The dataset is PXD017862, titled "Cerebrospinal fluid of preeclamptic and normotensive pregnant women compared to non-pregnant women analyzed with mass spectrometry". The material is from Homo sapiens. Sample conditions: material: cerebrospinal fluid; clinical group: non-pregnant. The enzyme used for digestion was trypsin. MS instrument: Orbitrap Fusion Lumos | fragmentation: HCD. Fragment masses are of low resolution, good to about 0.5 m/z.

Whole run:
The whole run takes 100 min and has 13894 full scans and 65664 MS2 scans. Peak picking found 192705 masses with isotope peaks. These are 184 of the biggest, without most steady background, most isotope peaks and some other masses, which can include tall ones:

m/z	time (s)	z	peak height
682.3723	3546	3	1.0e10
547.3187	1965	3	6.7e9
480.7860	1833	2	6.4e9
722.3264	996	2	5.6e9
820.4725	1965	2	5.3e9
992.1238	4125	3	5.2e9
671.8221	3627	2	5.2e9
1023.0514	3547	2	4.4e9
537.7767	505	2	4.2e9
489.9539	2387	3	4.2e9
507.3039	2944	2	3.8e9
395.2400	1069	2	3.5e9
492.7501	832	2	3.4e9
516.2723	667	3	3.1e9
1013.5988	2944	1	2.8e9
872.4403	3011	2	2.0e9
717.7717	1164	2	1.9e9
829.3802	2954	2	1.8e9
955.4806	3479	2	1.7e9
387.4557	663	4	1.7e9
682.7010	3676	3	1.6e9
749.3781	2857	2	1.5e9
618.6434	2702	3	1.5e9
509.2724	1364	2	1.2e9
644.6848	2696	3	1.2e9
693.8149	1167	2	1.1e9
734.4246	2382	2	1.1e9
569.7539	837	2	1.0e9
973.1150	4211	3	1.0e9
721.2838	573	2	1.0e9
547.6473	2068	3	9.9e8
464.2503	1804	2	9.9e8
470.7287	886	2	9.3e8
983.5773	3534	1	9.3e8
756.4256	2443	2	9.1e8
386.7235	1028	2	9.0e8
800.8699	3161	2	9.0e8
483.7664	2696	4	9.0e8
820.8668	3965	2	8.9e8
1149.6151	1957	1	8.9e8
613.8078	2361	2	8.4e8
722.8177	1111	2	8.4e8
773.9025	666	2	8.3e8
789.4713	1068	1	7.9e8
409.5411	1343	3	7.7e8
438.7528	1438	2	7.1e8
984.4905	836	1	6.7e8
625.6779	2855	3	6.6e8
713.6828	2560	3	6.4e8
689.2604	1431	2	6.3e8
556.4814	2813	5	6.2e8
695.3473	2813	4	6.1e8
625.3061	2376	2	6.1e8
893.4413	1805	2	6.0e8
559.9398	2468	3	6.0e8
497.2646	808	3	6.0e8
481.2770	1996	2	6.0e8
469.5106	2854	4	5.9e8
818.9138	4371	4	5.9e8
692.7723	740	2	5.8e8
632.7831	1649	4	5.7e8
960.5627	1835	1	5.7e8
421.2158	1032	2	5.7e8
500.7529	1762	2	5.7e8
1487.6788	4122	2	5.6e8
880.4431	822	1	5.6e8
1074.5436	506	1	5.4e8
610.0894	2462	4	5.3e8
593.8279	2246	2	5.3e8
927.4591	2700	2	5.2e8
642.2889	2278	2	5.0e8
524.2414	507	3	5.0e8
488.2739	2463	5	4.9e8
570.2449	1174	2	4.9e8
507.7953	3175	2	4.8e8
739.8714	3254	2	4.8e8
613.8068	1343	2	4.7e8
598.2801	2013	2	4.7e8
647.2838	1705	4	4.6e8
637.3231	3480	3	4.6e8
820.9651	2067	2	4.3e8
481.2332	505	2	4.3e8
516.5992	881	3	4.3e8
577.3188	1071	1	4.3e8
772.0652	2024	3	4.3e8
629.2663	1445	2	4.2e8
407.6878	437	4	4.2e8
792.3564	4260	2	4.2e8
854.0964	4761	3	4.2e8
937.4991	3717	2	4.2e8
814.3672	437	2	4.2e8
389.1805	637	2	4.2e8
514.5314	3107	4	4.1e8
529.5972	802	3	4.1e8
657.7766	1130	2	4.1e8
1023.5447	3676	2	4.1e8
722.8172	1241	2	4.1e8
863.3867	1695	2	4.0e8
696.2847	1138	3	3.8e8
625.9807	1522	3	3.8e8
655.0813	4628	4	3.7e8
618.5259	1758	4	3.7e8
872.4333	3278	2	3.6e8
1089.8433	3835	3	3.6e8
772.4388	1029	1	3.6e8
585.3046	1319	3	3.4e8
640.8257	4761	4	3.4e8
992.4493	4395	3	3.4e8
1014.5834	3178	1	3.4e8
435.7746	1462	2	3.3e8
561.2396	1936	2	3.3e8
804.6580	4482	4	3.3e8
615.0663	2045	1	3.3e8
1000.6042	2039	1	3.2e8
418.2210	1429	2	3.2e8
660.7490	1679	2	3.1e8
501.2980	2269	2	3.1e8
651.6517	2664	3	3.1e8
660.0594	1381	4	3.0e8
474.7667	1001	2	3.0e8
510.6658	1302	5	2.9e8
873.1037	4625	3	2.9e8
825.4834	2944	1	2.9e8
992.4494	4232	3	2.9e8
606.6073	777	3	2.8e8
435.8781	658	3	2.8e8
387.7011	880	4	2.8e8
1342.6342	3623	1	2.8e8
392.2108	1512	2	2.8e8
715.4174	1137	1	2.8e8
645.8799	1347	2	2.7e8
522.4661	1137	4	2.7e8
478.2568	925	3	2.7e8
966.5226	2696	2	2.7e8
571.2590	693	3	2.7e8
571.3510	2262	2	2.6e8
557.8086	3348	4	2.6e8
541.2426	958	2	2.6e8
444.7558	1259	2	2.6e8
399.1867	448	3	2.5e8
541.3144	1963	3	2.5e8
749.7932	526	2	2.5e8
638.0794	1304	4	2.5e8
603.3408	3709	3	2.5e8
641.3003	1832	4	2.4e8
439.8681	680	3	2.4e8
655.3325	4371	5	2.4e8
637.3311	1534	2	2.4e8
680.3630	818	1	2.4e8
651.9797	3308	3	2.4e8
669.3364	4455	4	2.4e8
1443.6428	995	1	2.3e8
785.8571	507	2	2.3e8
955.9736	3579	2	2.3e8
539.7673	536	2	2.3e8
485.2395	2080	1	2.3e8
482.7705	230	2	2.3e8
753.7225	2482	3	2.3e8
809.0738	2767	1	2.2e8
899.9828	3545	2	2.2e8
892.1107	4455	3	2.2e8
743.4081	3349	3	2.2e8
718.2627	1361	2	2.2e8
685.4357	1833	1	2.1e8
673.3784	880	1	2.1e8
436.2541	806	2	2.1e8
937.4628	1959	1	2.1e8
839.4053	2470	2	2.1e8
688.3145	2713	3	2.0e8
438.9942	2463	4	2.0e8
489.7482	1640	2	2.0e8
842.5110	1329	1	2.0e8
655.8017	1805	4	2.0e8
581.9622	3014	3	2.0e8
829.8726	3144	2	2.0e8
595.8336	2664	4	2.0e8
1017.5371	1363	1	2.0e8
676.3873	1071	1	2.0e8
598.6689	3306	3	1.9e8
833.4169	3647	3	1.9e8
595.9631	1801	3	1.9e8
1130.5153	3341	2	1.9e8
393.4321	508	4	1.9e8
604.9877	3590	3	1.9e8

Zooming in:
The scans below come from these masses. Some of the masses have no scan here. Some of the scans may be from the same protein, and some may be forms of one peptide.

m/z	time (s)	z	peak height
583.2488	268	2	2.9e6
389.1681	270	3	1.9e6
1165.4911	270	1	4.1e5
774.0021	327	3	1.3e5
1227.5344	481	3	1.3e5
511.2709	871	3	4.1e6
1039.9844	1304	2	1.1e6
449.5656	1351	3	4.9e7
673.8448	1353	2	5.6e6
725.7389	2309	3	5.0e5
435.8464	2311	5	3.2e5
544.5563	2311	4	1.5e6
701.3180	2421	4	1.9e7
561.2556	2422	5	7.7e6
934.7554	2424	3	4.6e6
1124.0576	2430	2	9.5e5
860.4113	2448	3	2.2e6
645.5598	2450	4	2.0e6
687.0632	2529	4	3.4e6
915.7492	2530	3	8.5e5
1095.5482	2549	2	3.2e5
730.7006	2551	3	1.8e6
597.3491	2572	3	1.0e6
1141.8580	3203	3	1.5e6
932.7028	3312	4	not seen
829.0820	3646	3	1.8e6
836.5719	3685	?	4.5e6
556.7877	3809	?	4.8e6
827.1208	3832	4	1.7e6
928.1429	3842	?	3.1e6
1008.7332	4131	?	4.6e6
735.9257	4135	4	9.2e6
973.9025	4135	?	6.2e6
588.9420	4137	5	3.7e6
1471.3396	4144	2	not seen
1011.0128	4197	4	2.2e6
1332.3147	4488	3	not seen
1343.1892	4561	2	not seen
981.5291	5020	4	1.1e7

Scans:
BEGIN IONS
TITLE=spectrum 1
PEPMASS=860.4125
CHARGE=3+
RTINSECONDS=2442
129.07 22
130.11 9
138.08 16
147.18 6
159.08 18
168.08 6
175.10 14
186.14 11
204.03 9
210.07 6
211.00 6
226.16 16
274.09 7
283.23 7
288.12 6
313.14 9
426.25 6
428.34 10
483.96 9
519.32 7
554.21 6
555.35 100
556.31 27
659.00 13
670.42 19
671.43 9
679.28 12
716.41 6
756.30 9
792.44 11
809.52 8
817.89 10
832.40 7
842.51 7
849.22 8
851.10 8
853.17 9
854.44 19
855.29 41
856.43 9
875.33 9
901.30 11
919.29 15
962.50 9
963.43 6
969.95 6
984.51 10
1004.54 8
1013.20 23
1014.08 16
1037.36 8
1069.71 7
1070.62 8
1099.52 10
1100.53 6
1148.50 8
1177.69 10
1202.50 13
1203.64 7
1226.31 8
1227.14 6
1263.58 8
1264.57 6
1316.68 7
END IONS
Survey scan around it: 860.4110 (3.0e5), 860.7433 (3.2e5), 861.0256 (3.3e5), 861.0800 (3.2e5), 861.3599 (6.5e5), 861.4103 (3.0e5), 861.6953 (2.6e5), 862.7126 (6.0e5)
Assigned peaks: 555.35 = y5 | 855.29 = y8 | 556.31 = y5 iso1 | 1013.20 = b18^2+ or y18^2+ | 670.42 = y6 | 159.08 = imm W | 226.16 = b2 | 175.10 = y1 | 659.00 = y12^2+ | 1202.50 = y11 | 1177.69 = y21^2+ | 1099.52 = y10 | 984.51 = y9 | 817.89 = y22^3+ | 428.34 = y8^2+ | 756.30 = y20^3+ | 853.17 = y15^2+ | 962.50 = b9 | 313.14 = b3 | 856.43 = y8 iso1 | 875.33 = b8 | 671.43 = y6 iso1 | 1226.31 = y22^2+ | 1263.58 = b11 | 809.52 = y14^2+ | 1148.50 = b10 | 1203.64 = y11 iso1 | 1316.68 = y12 | 554.21 = b5 | 716.41 = y13^2+ | 1264.57 = b11 iso1 | 969.95 = y17^2+ | 963.43 = b9 iso1 | 288.12 = y2 | 1100.53 = y10 iso1
Top candidate: KPSQLSSFSWDNCDEGKDPAVIR
Certainty: high, 99%
Other possibilities: none

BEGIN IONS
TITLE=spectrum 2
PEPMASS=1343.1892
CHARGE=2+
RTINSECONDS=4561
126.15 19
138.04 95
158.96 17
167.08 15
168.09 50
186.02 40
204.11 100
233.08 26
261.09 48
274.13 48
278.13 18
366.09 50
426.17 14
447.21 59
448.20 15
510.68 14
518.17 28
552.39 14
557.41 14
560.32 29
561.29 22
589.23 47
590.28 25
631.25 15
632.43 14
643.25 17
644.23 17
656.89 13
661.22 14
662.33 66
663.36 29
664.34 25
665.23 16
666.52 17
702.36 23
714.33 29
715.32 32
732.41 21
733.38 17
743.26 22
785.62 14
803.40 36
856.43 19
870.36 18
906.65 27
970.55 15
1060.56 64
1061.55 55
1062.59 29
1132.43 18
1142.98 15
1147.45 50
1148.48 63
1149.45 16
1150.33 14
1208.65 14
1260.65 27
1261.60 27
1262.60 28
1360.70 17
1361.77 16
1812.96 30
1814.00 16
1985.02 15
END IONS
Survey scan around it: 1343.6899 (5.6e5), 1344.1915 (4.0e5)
Assigned peaks: 662.33 = y6 | 1060.56 = y10 | 1147.45 = y11 | 261.09 = y2-17 | 589.23 = b5 | 803.40 = b7 | 663.36 = y6 iso1 | 906.65 = y17^2+ | 1260.65 = y12 | 590.28 = b5 iso1 | 702.36 = b6 | 856.43 = b8-18 | 278.13 = y2 | 158.96 = imm W | 631.25 = y12^2+
Top candidate: AAPYWITAPQNLVLSPGEDGTLICR
Certainty: fairly high, 90%
Other possibilities: none

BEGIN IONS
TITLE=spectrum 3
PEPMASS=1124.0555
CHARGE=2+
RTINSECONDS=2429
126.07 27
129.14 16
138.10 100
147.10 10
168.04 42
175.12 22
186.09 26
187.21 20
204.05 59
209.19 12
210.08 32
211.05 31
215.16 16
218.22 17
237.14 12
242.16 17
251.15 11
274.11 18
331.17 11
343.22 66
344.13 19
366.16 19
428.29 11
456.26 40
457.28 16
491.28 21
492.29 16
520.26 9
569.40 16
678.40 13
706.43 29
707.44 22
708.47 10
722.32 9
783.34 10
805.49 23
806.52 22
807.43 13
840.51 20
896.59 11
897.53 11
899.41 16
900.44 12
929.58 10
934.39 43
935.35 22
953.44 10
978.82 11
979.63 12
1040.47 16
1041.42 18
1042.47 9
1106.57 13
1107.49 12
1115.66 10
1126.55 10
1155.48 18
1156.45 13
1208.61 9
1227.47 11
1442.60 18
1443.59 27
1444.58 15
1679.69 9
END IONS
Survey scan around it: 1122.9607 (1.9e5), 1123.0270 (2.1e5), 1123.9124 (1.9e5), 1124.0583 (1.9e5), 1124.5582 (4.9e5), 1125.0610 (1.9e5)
Assigned peaks: 343.22 = b3 | 456.26 = b4 | 706.43 = b6 | 805.49 = b7 | 491.28 = y4 | 1155.48 = y10 | 1442.60 = y13 | 218.22 = y2 | 569.40 = b5 | 457.28 = b4 iso1 | 215.16 = b2 | 129.14 = y1-18 | 1040.47 = y9 | 1156.45 = y10 iso1 | 678.40 = a6 or y12^2+ | 331.17 = y3 | 428.29 = a4 | 896.59 = y16^2+ or y7 | 147.10 = y1 | 953.44 = y8
Top candidate: TLQIIHVSEADSGNYQC[Carbamidomethyl]IAK
Certainty: high, 99%
Other possibilities: none

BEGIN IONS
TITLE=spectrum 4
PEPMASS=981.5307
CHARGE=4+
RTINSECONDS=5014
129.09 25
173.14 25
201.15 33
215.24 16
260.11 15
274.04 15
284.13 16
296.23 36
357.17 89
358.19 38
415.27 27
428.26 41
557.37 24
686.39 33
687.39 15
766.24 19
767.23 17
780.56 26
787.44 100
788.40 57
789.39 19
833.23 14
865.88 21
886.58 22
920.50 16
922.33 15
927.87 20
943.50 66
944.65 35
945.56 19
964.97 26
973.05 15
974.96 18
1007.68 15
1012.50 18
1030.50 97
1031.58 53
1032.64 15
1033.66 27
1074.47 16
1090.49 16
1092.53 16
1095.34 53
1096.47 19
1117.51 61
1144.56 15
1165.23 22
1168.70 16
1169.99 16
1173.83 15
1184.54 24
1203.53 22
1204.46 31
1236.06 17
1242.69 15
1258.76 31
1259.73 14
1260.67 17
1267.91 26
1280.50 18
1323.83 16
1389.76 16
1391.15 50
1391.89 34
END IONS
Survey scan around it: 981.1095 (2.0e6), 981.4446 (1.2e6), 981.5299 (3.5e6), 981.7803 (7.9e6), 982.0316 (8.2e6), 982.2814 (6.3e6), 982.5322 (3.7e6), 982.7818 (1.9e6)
Assigned peaks: 787.44 = y7 | 1030.50 = y10 | 357.17 = y3 | 943.50 = y9 | 1117.51 = y22^2+ | 788.40 = y7 iso1 | 1031.58 = y10 iso1 | 1391.15 = b27^2+ | 428.26 = y4 | 296.23 = b3-18 | 944.65 = y9 iso1 | 1391.89 = b13 | 201.15 = b2 | 686.39 = y6 | 1258.76 = y12 | 415.27 = b4 | 173.14 = a2 | 129.09 = y1-18 | 557.37 = y5 | 886.58 = y8 | 1012.50 = y10-18 | 1092.53 = b10 | 260.11 = y2 | 687.39 = y6 iso1 | 1259.73 = y12 iso1
Top candidate: LSITGTYDLKSVLGQLGITKVFSN[Deamidated]GADLSGVTEEAPLK
Certainty: low, 40%
Other possibilities: LSITGTYDLKSVLGQ[Deamidated]LGITKVFSNGADLSGVTEEAPLK, very low, 25%; LSITGTYDLKSVLGQLGITKVFSNGADLSGVTEEAPLK picked at isotope +1, very low, 25%

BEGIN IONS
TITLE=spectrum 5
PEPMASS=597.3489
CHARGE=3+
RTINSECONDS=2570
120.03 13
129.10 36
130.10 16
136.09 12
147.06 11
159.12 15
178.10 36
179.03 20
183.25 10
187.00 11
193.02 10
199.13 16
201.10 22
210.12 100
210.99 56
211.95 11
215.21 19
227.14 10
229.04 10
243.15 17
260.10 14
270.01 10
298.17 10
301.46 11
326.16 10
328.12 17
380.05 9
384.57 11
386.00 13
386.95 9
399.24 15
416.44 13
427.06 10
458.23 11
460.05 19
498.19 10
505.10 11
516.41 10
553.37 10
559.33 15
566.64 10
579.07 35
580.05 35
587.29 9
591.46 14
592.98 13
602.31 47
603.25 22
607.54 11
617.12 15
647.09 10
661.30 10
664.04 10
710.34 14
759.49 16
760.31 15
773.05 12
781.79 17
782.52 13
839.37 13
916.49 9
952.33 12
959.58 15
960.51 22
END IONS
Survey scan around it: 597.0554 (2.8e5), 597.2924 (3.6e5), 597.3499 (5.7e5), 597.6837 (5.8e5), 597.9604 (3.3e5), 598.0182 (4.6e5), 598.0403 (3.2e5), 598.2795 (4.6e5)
Assigned peaks: 210.12 = b2-18 | 129.10 = y1-18 | 460.05 = b8^2+ | 243.15 = y2-17 | 759.49 = y6 | 559.33 = y4 | 159.12 = imm W | 959.58 = y8 | 591.46 = p-18^3+ | 260.10 = y2 | 416.44 = b7^2+ | 147.06 = y1 | 183.25 = b3^2+ | 516.41 = b9^2+ | 587.29 = y10^2+
Top candidate: VKHDHTLSLTVLWLK
Certainty: high, 99%
Other possibilities: none

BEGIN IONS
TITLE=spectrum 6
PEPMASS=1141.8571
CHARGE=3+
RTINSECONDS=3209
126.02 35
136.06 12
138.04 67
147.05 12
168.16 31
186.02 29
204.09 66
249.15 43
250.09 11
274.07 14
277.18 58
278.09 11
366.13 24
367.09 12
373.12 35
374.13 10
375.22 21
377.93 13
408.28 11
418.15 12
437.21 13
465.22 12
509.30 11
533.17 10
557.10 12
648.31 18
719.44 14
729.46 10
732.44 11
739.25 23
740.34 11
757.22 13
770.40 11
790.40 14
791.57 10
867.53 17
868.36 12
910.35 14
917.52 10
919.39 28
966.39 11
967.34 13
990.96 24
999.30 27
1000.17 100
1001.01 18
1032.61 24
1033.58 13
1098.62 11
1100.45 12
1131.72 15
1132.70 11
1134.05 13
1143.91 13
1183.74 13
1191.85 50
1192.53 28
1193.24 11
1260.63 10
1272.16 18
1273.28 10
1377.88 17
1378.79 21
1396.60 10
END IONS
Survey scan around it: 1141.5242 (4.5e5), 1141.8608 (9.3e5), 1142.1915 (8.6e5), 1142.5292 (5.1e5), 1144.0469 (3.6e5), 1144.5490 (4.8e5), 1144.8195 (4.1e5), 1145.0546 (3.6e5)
Assigned peaks: 277.18 = b2 | 1191.85 = y23^2+ | 249.15 = a2 | 919.39 = y9 | 1032.61 = y10 | 1378.79 = y13-18 | 648.31 = y6 | 1377.88 = y26^2+ | 1131.72 = y11 | 719.44 = y7 | 790.40 = y8 | 1033.58 = y10 iso1 | 147.05 = y1 | 136.06 = imm Y | 418.15 = y4 | 1132.70 = y11 iso1 | 509.30 = b4 | 408.28 = b3 | 1396.60 = y13
Top candidate: IYMTC[Carbamidomethyl]PDC[Carbamidomethyl]PSSIPTDSSNHQVLEAATESLAK picked at isotope +1
Certainty: low, 40%
Other possibilities: IYMTC[Carbamidomethyl]PDC[Carbamidomethyl]PSSIPTDSSNHQ[Deamidated]VLEAATESLAK, very low, 30%; IYMTC[Carbamidomethyl]PDC[Carbamidomethyl]PSSIPTDSSN[Deamidated]HQVLEAATESLAK, very low, 15%

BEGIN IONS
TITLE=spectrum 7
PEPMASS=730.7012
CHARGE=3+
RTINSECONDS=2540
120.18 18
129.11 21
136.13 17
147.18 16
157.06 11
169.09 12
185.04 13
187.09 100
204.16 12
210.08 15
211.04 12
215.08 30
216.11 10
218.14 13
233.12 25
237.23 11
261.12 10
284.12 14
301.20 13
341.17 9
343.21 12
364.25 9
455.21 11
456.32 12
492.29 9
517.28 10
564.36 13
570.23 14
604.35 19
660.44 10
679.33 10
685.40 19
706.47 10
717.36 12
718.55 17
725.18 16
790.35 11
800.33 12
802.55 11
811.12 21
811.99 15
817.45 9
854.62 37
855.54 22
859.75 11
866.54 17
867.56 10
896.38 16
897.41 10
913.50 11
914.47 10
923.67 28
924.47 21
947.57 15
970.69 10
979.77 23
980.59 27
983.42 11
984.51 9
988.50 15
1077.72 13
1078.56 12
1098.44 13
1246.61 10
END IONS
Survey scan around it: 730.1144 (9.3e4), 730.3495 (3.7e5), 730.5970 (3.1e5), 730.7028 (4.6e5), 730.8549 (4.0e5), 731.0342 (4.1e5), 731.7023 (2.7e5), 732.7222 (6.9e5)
Compared with scan 3, this peptide measures about 57.01 Da lighter. Shared peaks include that scan's b2, b3, b4, b6, y1 and y2. Shifted by that mass: scan 3's y8 to 896.38, y9 to 983.42, y10 to 1098.44.
Assigned peaks: 187.09 = a2 | 215.08 = b2 | 129.11 = y1-18 | 604.35 = b11^2+ | 136.13 = imm Y | 725.18 = y6 | 147.18 = y1 | 896.38 = y8 | 988.50 = y18^2+ | 218.14 = y2 | 1098.44 = y10 | 343.21 = b3 | 456.32 = b4 | 983.42 = y9 | 706.47 = b6 | 897.41 = y8 iso1 | 492.29 = y9^2+
Top candidate: TLQIIHVSEADSGNYQCIAK
Certainty: high, 99%
Other possibilities: none

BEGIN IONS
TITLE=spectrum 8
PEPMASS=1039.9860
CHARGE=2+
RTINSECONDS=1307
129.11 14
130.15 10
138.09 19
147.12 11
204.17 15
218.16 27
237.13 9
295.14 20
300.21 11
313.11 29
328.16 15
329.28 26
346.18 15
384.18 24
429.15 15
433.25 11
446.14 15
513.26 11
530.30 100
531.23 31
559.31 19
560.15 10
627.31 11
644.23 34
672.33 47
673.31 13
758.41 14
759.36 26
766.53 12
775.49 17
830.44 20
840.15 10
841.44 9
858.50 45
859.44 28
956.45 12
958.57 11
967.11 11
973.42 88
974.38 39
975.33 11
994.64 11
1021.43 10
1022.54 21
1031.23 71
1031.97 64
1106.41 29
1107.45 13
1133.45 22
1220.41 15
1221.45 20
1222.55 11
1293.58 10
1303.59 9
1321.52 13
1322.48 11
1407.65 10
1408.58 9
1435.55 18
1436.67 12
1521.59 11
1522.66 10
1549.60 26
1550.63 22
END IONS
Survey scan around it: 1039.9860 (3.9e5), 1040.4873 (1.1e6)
Assigned peaks: 530.30 = y5 | 973.42 = b8 | 1031.23 = p-18^2+ | 1031.97 = p-17^2+ | 672.33 = b5 | 858.50 = b7 | 974.38 = b8 iso1 | 644.23 = y6 | 531.23 = y5 iso1 | 1106.41 = y10 | 859.44 = y8 | 218.16 = y2 | 1549.60 = b13 | 759.36 = b6 | 1133.45 = b9 | 1550.63 = b13 iso1 | 1221.45 = y11 | 830.44 = a7 | 559.31 = b4 | 1435.55 = b12 | 775.49 = b13^2+ | 429.15 = b3-17 | 346.18 = y3 | 1220.41 = b10 | 446.14 = b3 | 328.16 = y3-18 | 758.41 = y7 | 129.11 = y1-18 | 1321.52 = b11 | 1107.45 = y10 iso1 | 673.31 = b5 iso1 | 1436.67 = b12 iso1 | 956.45 = b8-17 | 1322.48 = b11 iso1 | 433.25 = y4 | 513.26 = y5-17 | 627.31 = y6-17 | 300.21 = b2-17 | 147.12 = y1 | 967.11 = b17^2+ | 1222.55 = y11 iso1 | 1407.65 = y13 | 560.15 = b4 iso1 | 1293.58 = a11 | 841.44 = b7-17 or y8-18 | 1303.59 = b11-18 | 1408.58 = y13 iso1
Top candidate: C[Carbamidomethyl]REILSVDC[Carbamidomethyl]STNNPSQAK
Certainty: high, 99%
Other possibilities: none

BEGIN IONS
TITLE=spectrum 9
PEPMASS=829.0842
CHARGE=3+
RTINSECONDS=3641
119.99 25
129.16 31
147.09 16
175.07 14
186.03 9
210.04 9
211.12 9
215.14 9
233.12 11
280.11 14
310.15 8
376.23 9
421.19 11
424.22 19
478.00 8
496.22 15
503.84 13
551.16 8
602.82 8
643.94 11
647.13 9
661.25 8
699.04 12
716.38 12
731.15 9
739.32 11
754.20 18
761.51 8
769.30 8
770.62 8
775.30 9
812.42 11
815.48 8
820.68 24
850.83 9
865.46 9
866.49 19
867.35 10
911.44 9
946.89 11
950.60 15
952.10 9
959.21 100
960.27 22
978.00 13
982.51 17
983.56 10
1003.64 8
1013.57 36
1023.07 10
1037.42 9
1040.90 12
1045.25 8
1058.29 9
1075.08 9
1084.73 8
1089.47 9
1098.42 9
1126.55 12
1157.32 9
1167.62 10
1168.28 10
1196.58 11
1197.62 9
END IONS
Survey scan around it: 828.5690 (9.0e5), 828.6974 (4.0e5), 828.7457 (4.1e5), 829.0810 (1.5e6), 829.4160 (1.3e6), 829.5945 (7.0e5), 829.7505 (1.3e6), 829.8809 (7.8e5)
Assigned peaks: 959.21 = b9 | 119.99 = imm F | 820.68 = y14^2+ | 960.27 = b9 iso1 | 866.49 = b16^2+ | 754.20 = y6 | 982.51 = b18-18^2+ | 175.07 = y1 | 978.00 = y17^2+ | 1040.90 = b19^2+ | 731.15 = b7 | 1098.42 = b20^2+ | 186.03 = a2 | 1089.47 = b20-18^2+ | 661.25 = b18^3+
Top candidate: GRGMELSDLIVFN[Deamidated]GKLYSVDDR
Certainty: fairly high, 90%
Other possibilities: none

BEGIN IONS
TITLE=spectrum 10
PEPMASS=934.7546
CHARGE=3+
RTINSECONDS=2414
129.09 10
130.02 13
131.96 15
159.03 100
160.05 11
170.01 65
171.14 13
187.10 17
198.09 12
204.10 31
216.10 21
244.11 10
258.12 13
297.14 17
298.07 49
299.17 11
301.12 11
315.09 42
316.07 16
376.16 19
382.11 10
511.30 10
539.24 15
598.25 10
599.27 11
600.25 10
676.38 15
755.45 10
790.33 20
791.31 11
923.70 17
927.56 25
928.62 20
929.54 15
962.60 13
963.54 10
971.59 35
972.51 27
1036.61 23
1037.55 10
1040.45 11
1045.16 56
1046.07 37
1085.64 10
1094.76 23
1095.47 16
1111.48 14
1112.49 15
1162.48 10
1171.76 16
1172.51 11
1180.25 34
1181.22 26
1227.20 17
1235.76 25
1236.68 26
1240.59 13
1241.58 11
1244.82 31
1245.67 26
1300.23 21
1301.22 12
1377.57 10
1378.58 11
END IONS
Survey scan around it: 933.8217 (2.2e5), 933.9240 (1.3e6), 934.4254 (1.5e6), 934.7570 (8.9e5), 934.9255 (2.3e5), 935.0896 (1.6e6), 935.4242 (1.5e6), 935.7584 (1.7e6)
Assigned peaks: 159.03 = imm W | 1045.16 = y17^2+ | 298.07 = b2-17 | 315.09 = b2 | 971.59 = y16^2+ | 1180.25 = y20^2+ | 1244.82 = y21^2+ | 927.56 = y7 | 1094.76 = y18^2+ | 790.33 = y6 | 376.16 = y3 | 297.14 = b2-18 | 676.38 = y5 | 539.24 = y4 | 1111.48 = y9 | 130.02 = y1-17 | 1240.59 = y10 | 258.12 = y2-17 | 791.31 = y6 iso1 | 1040.45 = y8 | 1378.58 = y11 iso1 | 1241.58 = y10 iso1 | 598.25 = b5-17 or b10^2+ | 129.09 = y1-18 | 1377.57 = y11 | 1085.64 = y18-18^2+
Top candidate: WQEGNVFSC[Carbamidomethyl]SVMHEALHNHYTQK
Certainty: high, 99%
Other possibilities: none

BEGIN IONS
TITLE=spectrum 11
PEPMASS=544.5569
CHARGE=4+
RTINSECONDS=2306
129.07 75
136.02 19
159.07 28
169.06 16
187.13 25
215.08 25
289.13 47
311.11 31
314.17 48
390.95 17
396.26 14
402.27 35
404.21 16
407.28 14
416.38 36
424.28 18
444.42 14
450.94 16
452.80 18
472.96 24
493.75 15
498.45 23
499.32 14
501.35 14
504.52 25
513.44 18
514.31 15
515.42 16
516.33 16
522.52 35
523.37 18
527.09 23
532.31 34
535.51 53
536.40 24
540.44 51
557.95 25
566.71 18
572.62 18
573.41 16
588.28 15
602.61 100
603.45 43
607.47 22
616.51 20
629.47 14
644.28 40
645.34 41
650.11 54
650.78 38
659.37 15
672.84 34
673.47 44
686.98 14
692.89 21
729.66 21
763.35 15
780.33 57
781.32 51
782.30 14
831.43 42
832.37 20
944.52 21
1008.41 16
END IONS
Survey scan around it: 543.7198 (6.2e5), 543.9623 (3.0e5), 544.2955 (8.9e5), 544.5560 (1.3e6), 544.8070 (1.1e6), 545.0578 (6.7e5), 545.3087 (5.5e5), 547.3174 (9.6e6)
Compared with scan 5, this peptide measures about 385.17 Da heavier. Shifted by that mass, divided by the ion's charge: scan 5's y1 to 532.31 (y4 here), y2 to 645.34 (y5 here), y4 to 944.52 (y7 here), y10^2+ to 780.33 (y13^2+ here).
Assigned peaks: 780.33 = y13^2+ | 650.11 = y16^3+ | 540.44 = p-18^4+ | 289.13 = y2 | 831.43 = y6 or b7 | 645.34 = y5 | 416.38 = b7^2+ or y6^2+ | 522.52 = y8^2+ | 672.84 = y11^2+ or b12^2+ | 532.31 = y4 | 159.07 = imm W | 557.95 = b10-18^2+ | 472.96 = y7^2+ | 607.47 = b11-18^2+ | 729.66 = y12^2+ | 944.52 = y7 | 616.51 = b11^2+ | 566.71 = b10^2+ | 404.21 = y3 | 629.47 = y10^2+
Top candidate: VKHDHTLSLTVLWLKDNR
Certainty: high, 99%
Other possibilities: none

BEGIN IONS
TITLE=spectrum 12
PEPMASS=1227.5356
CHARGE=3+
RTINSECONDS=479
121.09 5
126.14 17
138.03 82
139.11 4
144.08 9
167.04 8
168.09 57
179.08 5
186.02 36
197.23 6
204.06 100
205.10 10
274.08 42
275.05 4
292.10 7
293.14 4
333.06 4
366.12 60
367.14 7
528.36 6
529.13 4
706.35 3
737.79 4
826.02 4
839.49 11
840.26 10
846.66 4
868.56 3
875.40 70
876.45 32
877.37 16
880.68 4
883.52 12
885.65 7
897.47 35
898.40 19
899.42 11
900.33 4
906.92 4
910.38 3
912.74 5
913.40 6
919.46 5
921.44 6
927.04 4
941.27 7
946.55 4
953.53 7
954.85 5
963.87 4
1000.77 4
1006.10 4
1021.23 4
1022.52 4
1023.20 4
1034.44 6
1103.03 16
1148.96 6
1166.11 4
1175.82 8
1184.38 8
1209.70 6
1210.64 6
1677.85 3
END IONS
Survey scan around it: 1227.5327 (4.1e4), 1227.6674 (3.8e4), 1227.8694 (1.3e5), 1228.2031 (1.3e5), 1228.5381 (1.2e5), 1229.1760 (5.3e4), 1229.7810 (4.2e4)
Assigned peaks: no assignments
Top candidate: no peptide assigned

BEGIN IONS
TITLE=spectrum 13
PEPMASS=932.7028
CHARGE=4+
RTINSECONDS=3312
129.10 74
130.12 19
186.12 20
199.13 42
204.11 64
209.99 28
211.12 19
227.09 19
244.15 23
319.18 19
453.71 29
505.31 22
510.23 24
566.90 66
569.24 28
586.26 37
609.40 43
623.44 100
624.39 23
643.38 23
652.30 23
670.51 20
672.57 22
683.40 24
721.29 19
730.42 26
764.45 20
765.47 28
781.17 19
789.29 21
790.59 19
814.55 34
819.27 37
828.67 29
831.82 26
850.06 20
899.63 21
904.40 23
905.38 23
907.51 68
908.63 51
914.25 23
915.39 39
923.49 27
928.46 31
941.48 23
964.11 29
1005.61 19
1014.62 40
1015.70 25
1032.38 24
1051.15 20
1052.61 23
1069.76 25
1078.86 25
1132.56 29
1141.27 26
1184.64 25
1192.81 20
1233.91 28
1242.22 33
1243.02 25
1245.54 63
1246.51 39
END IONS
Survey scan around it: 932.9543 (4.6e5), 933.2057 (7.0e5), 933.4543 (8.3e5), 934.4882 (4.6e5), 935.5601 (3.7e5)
Assigned peaks: 623.44 = b10^2+ or y10^2+ | 129.10 = y1-18 | 907.51 = b16^2+ | 566.90 = b9^2+ | 204.11 = y2 | 1245.54 = y10 or b10 | 199.13 = a2 | 1014.62 = b18^2+ | 814.55 = b14^2+ | 1242.22 = y22^2+ or b22^2+ | 928.46 = p-18^4+ | 964.11 = b17^2+ | 1132.56 = b9 | 828.67 = y22^3+ or b22^3+ | 730.42 = y12^2+ | 1078.86 = b19^2+ | 1032.38 = y8 | 652.30 = y5 | 904.40 = y7 | 505.31 = y4 | 789.29 = y6 | 1051.15 = y18^2+ | 850.06 = b15^2+ | 186.12 = y2-18 | 1192.81 = b21^2+ | 227.09 = b2 | 319.18 = y3 | 721.29 = b6 | 1005.61 = b18-18^2+
Top candidate: ILKDHNC[Carbamidomethyl]HNLPEGVADLTQIDVNVQDHFWDGK
Certainty: high, 99%
Other possibilities: none

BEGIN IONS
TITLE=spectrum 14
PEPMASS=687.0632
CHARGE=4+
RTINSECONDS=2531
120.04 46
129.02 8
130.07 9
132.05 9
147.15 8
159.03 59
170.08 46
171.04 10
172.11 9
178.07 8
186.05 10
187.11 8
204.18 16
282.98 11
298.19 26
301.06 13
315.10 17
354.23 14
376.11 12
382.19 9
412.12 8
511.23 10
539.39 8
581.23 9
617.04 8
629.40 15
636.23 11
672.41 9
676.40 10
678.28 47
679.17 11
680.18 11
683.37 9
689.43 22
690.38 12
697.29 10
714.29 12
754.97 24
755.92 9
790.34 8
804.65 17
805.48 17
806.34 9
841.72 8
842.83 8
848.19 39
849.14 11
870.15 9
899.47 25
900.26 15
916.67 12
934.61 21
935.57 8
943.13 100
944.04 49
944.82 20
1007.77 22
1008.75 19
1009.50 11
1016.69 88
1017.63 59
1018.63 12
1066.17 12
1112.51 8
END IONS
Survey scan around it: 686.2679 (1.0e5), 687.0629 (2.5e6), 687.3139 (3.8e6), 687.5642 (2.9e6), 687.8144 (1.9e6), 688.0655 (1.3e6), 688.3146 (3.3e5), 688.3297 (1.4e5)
Against scan 10, this peptide measures about 57.02 Da lighter. Recurring here: scan 10's b2, y3, y4, y5 and y6. Shifted by that mass, divided by the ion's charge: scan 10's y16^2+ to 943.13, y17^2+ to 1016.69, y18^2+ to 1066.17.
Assigned peaks: 943.13 = y16^2+ | 1016.69 = y17^2+ | 159.03 = imm W | 678.28 = y17^3+ | 120.04 = imm F | 848.19 = y14^2+ | 298.19 = b2-17 | 899.47 = y15^2+ | 754.97 = y12^2+ | 689.43 = y11^2+ | 315.10 = b2 | 804.65 = y13^2+ | 376.11 = y3 | 1066.17 = y18^2+ | 714.29 = b6 | 697.29 = b6-17 | 676.40 = y5 | 130.07 = y1-17 | 790.34 = y6 | 147.15 = y1 | 129.02 = y1-18 | 539.39 = y4
Top candidate: WQEGNVFSCSVMHEALHNHYTQK
Certainty: high, 99%
Other possibilities: none

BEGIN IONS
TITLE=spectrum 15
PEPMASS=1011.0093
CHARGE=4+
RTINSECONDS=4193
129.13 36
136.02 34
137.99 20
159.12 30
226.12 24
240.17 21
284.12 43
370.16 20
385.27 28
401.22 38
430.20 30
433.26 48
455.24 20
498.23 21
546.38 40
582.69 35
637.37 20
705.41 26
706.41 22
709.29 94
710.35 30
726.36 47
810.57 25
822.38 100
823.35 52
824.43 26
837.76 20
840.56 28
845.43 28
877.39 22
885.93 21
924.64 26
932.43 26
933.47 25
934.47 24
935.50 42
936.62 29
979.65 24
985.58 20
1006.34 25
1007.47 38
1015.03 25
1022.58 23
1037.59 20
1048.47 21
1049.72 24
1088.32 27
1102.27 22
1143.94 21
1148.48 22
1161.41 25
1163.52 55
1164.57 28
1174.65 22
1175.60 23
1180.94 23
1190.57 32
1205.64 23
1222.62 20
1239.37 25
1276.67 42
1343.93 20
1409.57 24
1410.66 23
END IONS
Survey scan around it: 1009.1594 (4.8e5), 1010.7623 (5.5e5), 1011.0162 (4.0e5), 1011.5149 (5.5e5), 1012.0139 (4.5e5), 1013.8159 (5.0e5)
Assigned peaks: 822.38 = y7 | 709.29 = y6 | 823.35 = y7 iso1 | 433.26 = y4 | 726.36 = b13^2+ or y19^3+ | 935.50 = y8 | 546.38 = y5 | 1007.47 = y18^2+ | 136.02 = imm Y | 159.12 = imm W | 710.35 = y6 iso1 | 936.62 = y8 iso1 | 840.56 = b8 or b15^2+ | 1239.37 = y21^2+ | 1015.03 = b17^2+ | 1174.65 = b11 | 1048.47 = y9 | 885.93 = y16^2+ | 637.37 = y11^2+
Top candidate: SSQSLLHSNGYNYLDWYLQ[Deamidated]KPGQSPQLLIYLGSNR
Certainty: very low, 35%
Other possibilities: SSQSLLHSNGYNYLDWYLQKPGQSPQLLIYLGSNR picked at isotope +1, very low, 25%; SSQSLLHSNGYNYLDWYLQKPGQ[Deamidated]SPQLLIYLGSNR, very low, 10%; SSQSLLHSN[Deamidated]GYNYLDWYLQKPGQSPQLLIYLGSNR, very low, 5%

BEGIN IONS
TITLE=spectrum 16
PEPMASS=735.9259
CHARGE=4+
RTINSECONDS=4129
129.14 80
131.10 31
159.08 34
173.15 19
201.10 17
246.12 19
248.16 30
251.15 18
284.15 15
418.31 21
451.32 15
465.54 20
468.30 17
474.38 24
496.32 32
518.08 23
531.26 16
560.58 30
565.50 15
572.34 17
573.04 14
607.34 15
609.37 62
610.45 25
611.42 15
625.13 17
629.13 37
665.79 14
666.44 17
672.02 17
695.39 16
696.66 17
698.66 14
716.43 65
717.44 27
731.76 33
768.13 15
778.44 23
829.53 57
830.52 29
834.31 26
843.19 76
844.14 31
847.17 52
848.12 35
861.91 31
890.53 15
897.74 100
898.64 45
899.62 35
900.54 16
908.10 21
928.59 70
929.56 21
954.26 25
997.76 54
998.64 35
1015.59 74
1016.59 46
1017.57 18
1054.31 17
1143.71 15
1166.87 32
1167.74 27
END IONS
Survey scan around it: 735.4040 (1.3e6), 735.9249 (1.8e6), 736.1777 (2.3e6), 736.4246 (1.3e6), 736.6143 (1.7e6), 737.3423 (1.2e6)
Assigned peaks: 897.74 = y17^2+ | 129.14 = y1-18 | 843.19 = b16^2+ | 1015.59 = y10 | 928.59 = y9 | 716.43 = y7 | 609.37 = b6 | 829.53 = y8 | 997.76 = y19^2+ | 847.17 = y16^2+ | 1016.59 = y10 iso1 | 629.13 = y12^2+ | 159.08 = b2 | 731.76 = p-18^4+ | 496.32 = b5 | 1166.87 = y22^2+ | 131.10 = a2 | 861.91 = y24^3+ | 248.16 = y2 | 830.52 = y8 iso1 | 717.44 = y7 iso1 | 954.26 = y18^2+ | 610.45 = b6 iso1 | 474.38 = b9^2+ | 778.44 = y22^3+ | 518.08 = b10^2+ or b15-18^3+ | 418.31 = y4 | 246.12 = b3 | 625.13 = b12^2+ | 572.34 = y11^2+ | 468.30 = a5 | 672.02 = b19^3+ | 1054.31 = y20^2+ | 531.26 = y5 | 695.39 = b14-17^2+ or b14-18^2+ | 768.13 = y14^2+ | 890.53 = b17-18^2+ | 1143.71 = y11
Top candidate: SASLHLPKLSITGTYDLKSVLGQLGITK
Certainty: high, 99%
Other possibilities: none

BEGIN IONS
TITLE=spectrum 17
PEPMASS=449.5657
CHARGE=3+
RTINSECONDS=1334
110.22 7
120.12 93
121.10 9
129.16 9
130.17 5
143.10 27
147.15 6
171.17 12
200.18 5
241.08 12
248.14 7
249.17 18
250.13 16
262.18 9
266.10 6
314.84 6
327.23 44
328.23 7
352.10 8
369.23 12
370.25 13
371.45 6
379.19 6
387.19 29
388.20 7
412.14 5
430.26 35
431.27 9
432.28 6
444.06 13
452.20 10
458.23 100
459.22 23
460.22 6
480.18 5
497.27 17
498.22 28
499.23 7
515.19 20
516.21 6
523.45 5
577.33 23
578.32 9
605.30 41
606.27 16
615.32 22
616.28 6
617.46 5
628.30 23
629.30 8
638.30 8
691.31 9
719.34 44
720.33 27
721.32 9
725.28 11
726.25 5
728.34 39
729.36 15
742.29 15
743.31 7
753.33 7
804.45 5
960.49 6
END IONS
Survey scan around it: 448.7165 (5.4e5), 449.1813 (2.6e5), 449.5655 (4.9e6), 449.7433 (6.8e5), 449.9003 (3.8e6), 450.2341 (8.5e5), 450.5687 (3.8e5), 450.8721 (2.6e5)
Assigned peaks: 458.23 = b4 | 120.12 = imm F | 719.34 = b6 | 327.23 = b3 | 605.30 = b5 | 430.26 = a4 | 387.19 = y3 | 498.22 = y4-17 | 720.33 = b6 iso1 | 459.22 = b4 iso1 | 628.30 = y5 | 515.19 = y4 | 497.27 = y4-18 | 250.13 = y2 | 606.27 = b5 iso1 | 742.29 = y6 | 369.23 = y3-18 | 725.28 = y6-17 | 129.16 = a1 or y1-18 | 629.30 = y5 iso1 | 388.20 = y3 iso1 | 499.23 = y4-17 iso1 | 743.31 = y6 iso1 | 314.84 = y5^2+ | 147.15 = y1 | 960.49 = b8 | 516.21 = y4 iso1 | 726.25 = y6-17 iso1
Top candidate: RLGMFNIQHCK
Certainty: high, 99%
Other possibilities: none

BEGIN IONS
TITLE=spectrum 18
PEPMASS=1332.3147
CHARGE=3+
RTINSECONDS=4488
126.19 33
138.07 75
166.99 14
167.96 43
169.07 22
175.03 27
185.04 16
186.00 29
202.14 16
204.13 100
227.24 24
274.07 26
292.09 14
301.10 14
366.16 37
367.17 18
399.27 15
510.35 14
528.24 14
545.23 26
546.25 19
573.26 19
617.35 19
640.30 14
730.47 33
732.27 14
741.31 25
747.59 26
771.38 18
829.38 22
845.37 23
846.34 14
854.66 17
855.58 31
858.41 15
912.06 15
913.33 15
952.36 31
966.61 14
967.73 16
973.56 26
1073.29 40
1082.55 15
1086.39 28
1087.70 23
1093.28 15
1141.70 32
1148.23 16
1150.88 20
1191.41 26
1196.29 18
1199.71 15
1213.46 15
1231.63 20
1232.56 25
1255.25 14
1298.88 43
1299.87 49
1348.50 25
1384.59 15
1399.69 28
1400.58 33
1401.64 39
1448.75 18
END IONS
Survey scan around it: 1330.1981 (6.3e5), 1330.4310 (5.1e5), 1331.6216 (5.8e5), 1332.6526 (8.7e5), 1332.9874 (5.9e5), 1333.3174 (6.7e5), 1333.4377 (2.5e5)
Assigned peaks: 1298.88 = y21^2+ | 366.16 = y5^2+ | 730.47 = y5 | 175.03 = y1 | 973.56 = y7 | 1191.41 = y19^2+ | 747.59 = y11^2+ | 545.23 = b5 | 1348.50 = y22^2+ | 845.37 = y6 | 1150.88 = y29^3+ | 617.35 = y4 | 185.04 = b2-17 | 202.14 = b2 | 1082.55 = b10-17 | 1199.71 = y9 | 966.61 = y14^2+ | 640.30 = b6-18 | 1255.25 = y20^2+ | 528.24 = b5-17 | 301.10 = b3 | 846.34 = y6 iso1
Top candidate: NSVDELNNNVEAVSQTSSSSFQYMYLLKDLWQKR picked at isotope +1
Certainty: medium, 65%
Other possibilities: NSVDELNNNVEAVSQ[Deamidated]TSSSSFQYMYLLKDLWQKR, very low, 10%; NSVDELNNNVEAVSQTSSSSFQ[Deamidated]YMYLLKDLWQKR, very low, 5%

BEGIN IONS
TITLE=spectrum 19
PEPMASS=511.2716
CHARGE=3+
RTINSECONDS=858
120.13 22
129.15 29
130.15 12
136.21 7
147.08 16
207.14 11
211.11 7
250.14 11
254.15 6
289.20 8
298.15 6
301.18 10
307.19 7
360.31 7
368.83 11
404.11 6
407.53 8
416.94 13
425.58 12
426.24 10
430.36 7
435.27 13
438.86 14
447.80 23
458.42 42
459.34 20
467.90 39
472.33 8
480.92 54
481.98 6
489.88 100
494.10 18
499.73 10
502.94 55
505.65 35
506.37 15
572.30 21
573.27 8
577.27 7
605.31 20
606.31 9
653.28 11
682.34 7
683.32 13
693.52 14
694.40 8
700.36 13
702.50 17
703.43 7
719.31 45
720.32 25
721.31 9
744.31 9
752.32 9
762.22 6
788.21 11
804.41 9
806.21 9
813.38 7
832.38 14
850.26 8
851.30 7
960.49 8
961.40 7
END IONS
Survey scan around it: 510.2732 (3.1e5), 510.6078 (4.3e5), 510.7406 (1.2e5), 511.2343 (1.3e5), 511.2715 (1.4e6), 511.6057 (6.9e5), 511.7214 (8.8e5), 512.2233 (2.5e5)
Compared with scan 17, the neutral mass is about 185.12 Da heavier. Shared peaks include that scan's b4, b5, b6, b8 and y1. Shifted by that mass: scan 17's y2 to 435.27 (y3 here), y3 to 572.30 (y4 here), y4 to 700.36 (y5 here), y5 to 813.38 (y6 here).
Assigned peaks: 480.92 = b8^2+ | 719.31 = b6 | 458.42 = b4 | 505.65 = p-18^3+ | 720.32 = b6 iso1 | 120.13 = imm F | 572.30 = y4 | 605.31 = b5 | 147.08 = y1 | 693.52 = b11^2+ | 832.38 = b7 | 683.32 = y5-17 | 700.36 = y5 | 435.27 = y3 | 416.94 = b7^2+ | 606.31 = b5 iso1 | 573.27 = y4 iso1 | 960.49 = b8 | 813.38 = y6 | 682.34 = y5-18 | 360.31 = b6^2+
Top candidate: RLGMFNIQHC[Carbamidomethyl]KK
Certainty: high, 98%
Other possibilities: none

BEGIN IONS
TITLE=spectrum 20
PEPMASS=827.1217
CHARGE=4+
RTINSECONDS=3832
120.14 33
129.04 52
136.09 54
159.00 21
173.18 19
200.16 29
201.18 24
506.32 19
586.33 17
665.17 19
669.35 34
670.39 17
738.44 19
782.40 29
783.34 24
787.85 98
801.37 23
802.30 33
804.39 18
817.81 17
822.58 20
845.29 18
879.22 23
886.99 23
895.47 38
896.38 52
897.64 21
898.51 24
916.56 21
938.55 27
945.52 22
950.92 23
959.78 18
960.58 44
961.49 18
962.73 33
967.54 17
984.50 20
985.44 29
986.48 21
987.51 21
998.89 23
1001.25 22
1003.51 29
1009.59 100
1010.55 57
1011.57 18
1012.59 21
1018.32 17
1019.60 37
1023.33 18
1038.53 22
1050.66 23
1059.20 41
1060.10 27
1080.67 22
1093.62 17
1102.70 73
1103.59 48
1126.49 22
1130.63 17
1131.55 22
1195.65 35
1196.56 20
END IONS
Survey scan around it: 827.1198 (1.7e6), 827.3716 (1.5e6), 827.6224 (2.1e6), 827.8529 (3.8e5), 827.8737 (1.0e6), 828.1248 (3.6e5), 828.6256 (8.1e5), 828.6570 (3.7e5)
Assigned peaks: no assignments
Top candidate: no confident match

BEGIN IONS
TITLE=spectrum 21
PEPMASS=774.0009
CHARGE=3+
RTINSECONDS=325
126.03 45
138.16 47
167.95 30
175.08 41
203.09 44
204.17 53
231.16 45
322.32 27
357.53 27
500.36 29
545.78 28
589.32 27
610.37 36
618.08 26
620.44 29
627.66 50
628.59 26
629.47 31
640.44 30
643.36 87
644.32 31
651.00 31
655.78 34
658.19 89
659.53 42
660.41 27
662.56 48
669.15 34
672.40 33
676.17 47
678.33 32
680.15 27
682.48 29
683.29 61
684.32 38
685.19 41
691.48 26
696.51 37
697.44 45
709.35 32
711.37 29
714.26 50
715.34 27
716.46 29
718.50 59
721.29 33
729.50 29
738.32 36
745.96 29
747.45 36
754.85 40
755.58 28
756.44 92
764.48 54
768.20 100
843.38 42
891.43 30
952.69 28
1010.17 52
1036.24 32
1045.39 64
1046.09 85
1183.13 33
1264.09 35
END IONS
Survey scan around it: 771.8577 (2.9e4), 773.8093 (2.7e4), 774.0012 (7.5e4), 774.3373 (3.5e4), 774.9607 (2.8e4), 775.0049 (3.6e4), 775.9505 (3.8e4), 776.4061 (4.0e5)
Assigned peaks: 768.20 = p-18^3+ | 643.36 = y5 | 1045.39 = y19^2+ | 1010.17 = y18^2+ | 714.26 = y6 | 697.44 = y19^3+ | 231.16 = b2 | 203.09 = a2 | 843.38 = y7 | 175.08 = y1 | 644.32 = y5 iso1 | 952.69 = y17^2+ | 357.53 = y6^2+ | 715.34 = y6 iso1 | 322.32 = y5^2+
Top candidate: TEADEDRGQGDSSEEAPKQDR
Certainty: fairly high, 90%
Other possibilities: none

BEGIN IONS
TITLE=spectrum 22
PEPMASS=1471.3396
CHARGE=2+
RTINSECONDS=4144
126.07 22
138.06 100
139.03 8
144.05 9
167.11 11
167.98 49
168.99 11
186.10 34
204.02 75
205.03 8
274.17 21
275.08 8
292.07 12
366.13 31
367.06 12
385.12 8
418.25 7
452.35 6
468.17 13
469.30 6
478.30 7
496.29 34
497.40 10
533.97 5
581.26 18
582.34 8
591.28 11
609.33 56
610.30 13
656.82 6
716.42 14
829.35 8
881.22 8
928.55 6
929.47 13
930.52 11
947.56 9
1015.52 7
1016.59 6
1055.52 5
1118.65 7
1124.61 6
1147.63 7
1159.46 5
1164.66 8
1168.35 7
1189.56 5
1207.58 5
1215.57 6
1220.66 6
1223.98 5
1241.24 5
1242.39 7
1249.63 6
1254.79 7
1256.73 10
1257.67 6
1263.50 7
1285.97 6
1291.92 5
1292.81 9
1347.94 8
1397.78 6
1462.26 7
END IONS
Assigned peaks: 609.33 = b6 | 496.29 = b5 | 581.26 = a6 | 716.42 = y7 | 929.47 = b9-18 | 468.17 = a5 | 610.30 = b6 iso1 | 591.28 = b6-18 | 1256.73 = y12 | 497.40 = b5 iso1 | 947.56 = b9 | 418.25 = y4 | 478.30 = b5-18 | 1147.63 = b11 | 1015.52 = y10 | 928.55 = y9 | 1397.78 = b27^2+ | 1220.66 = a12 | 1257.67 = y12 iso1 | 1291.92 = y24^2+
Top candidate: SASLHLPKLSITGTYDLKSVLGQLGITK picked at isotope +1
Certainty: high, 99%
Other possibilities: none

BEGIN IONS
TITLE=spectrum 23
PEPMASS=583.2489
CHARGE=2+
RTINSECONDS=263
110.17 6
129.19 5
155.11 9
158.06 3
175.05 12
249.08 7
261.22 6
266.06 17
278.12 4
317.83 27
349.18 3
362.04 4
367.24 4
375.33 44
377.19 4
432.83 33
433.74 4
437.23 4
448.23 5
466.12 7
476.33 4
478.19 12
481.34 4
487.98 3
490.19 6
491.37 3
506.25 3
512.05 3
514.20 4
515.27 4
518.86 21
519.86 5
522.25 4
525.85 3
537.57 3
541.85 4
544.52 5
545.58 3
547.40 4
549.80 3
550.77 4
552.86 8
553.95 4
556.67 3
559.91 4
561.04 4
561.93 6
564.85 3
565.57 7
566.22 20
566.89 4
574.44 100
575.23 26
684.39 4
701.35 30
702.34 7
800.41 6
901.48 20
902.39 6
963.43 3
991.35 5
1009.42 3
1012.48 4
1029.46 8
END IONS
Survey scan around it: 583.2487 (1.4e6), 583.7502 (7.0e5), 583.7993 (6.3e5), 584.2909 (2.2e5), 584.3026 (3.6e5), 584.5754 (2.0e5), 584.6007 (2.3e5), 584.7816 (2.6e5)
Assigned peaks: 574.44 = p-18^2+ | 375.33 = y6^2+ | 432.83 = y7^2+ | 317.83 = y5^2+ | 518.86 = y9^2+ | 175.05 = y1 | 478.19 = y4 | 991.35 = b9 | 278.12 = y2 | 377.19 = y3 | 514.20 = b5-18 | 963.43 = a9 | 158.06 = y1-17
Top candidate: EGDDDRTVCR
Certainty: high, 99%
Other possibilities: none

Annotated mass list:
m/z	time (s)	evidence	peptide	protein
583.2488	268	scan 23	EGDDDRTVCR	CLU
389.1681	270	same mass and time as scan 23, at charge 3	EGDDDRTVCR	CLU
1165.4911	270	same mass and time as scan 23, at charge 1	EGDDDRTVCR	CLU
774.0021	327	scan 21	TEADEDRGQGDSSEEAPKQDR	SUSD5
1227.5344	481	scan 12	no label	-
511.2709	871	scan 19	RLGMFNIQHC[Carbamidomethyl]KK	SERPINA1
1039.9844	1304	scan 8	C[Carbamidomethyl]REILSVDC[Carbamidomethyl]STNNPSQAK	CLU
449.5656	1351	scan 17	RLGMFNIQHCK	SERPINA1
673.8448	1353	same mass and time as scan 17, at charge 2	RLGMFNIQHCK	SERPINA1
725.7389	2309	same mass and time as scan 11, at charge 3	VKHDHTLSLTVLWLKDNR	NRCAM
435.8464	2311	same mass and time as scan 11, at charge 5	VKHDHTLSLTVLWLKDNR	NRCAM
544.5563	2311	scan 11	VKHDHTLSLTVLWLKDNR	NRCAM
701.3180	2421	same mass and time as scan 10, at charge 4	WQEGNVFSC[Carbamidomethyl]SVMHEALHNHYTQK	IGHG4
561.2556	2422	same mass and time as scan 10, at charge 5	WQEGNVFSC[Carbamidomethyl]SVMHEALHNHYTQK	IGHG4
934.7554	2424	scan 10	WQEGNVFSC[Carbamidomethyl]SVMHEALHNHYTQK	IGHG4
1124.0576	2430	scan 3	TLQIIHVSEADSGNYQC[Carbamidomethyl]IAK	NRCAM
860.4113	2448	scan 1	KPSQLSSFSWDNCDEGKDPAVIR	GM2A
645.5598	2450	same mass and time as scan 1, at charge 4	KPSQLSSFSWDNCDEGKDPAVIR	GM2A
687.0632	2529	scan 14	WQEGNVFSCSVMHEALHNHYTQK	IGHG4
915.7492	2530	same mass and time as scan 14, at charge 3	WQEGNVFSCSVMHEALHNHYTQK	IGHG4
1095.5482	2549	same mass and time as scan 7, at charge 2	TLQIIHVSEADSGNYQCIAK	NRCAM
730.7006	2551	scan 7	TLQIIHVSEADSGNYQCIAK	NRCAM
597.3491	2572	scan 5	VKHDHTLSLTVLWLK	NRCAM
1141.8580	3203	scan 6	IYMTC[Carbamidomethyl]PDC[Carbamidomethyl]PSSIPTDSSNHQVLEAATESLAK picked at isotope +1 (modification uncertain)	FETUB
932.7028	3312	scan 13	ILKDHNC[Carbamidomethyl]HNLPEGVADLTQIDVNVQDHFWDGK	SCRG1
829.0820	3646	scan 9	GRGMELSDLIVFN[Deamidated]GKLYSVDDR	CANT1
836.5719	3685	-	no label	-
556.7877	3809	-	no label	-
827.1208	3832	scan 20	no label	-
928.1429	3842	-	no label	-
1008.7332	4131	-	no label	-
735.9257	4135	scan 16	SASLHLPKLSITGTYDLKSVLGQLGITK	SERPINA1
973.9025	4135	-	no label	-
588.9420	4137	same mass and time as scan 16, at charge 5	SASLHLPKLSITGTYDLKSVLGQLGITK	SERPINA1
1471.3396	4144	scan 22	SASLHLPKLSITGTYDLKSVLGQLGITK picked at isotope +1	SERPINA1
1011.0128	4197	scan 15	SSQSLLHSNGYNYLDWYLQ[Deamidated]KPGQSPQLLIYLGSNR (only a guess)	IGKV2D-28, if the peptide is right
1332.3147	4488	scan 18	NSVDELNNNVEAVSQTSSSSFQYMYLLKDLWQKR picked at isotope +1 (modification uncertain)	FGB
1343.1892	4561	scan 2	AAPYWITAPQNLVLSPGEDGTLICR	NRCAM
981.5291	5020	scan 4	LSITGTYDLKSVLGQLGITKVFSN[Deamidated]GADLSGVTEEAPLK (modification uncertain)	SERPINA1

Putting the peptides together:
- Scans 2, 3, 5, 7 and 11: 4 peptides of Neuronal cell adhesion molecule (NRCAM, Q92823). These scans cover residues 324-343, 359-383 and 569-586 of its 1304 residues.
- Scans 4, 16, 17, 19 and 22: 4 peptides of Alpha-1-antitrypsin (SERPINA1, P01009). These scans cover residues 247-258 and 307-352 of its 418 residues.
- Scans 8 and 23: 2 peptides of Clusterin (CLU, P10909). These scans cover residues 277-286 and 305-322 of its 449 residues.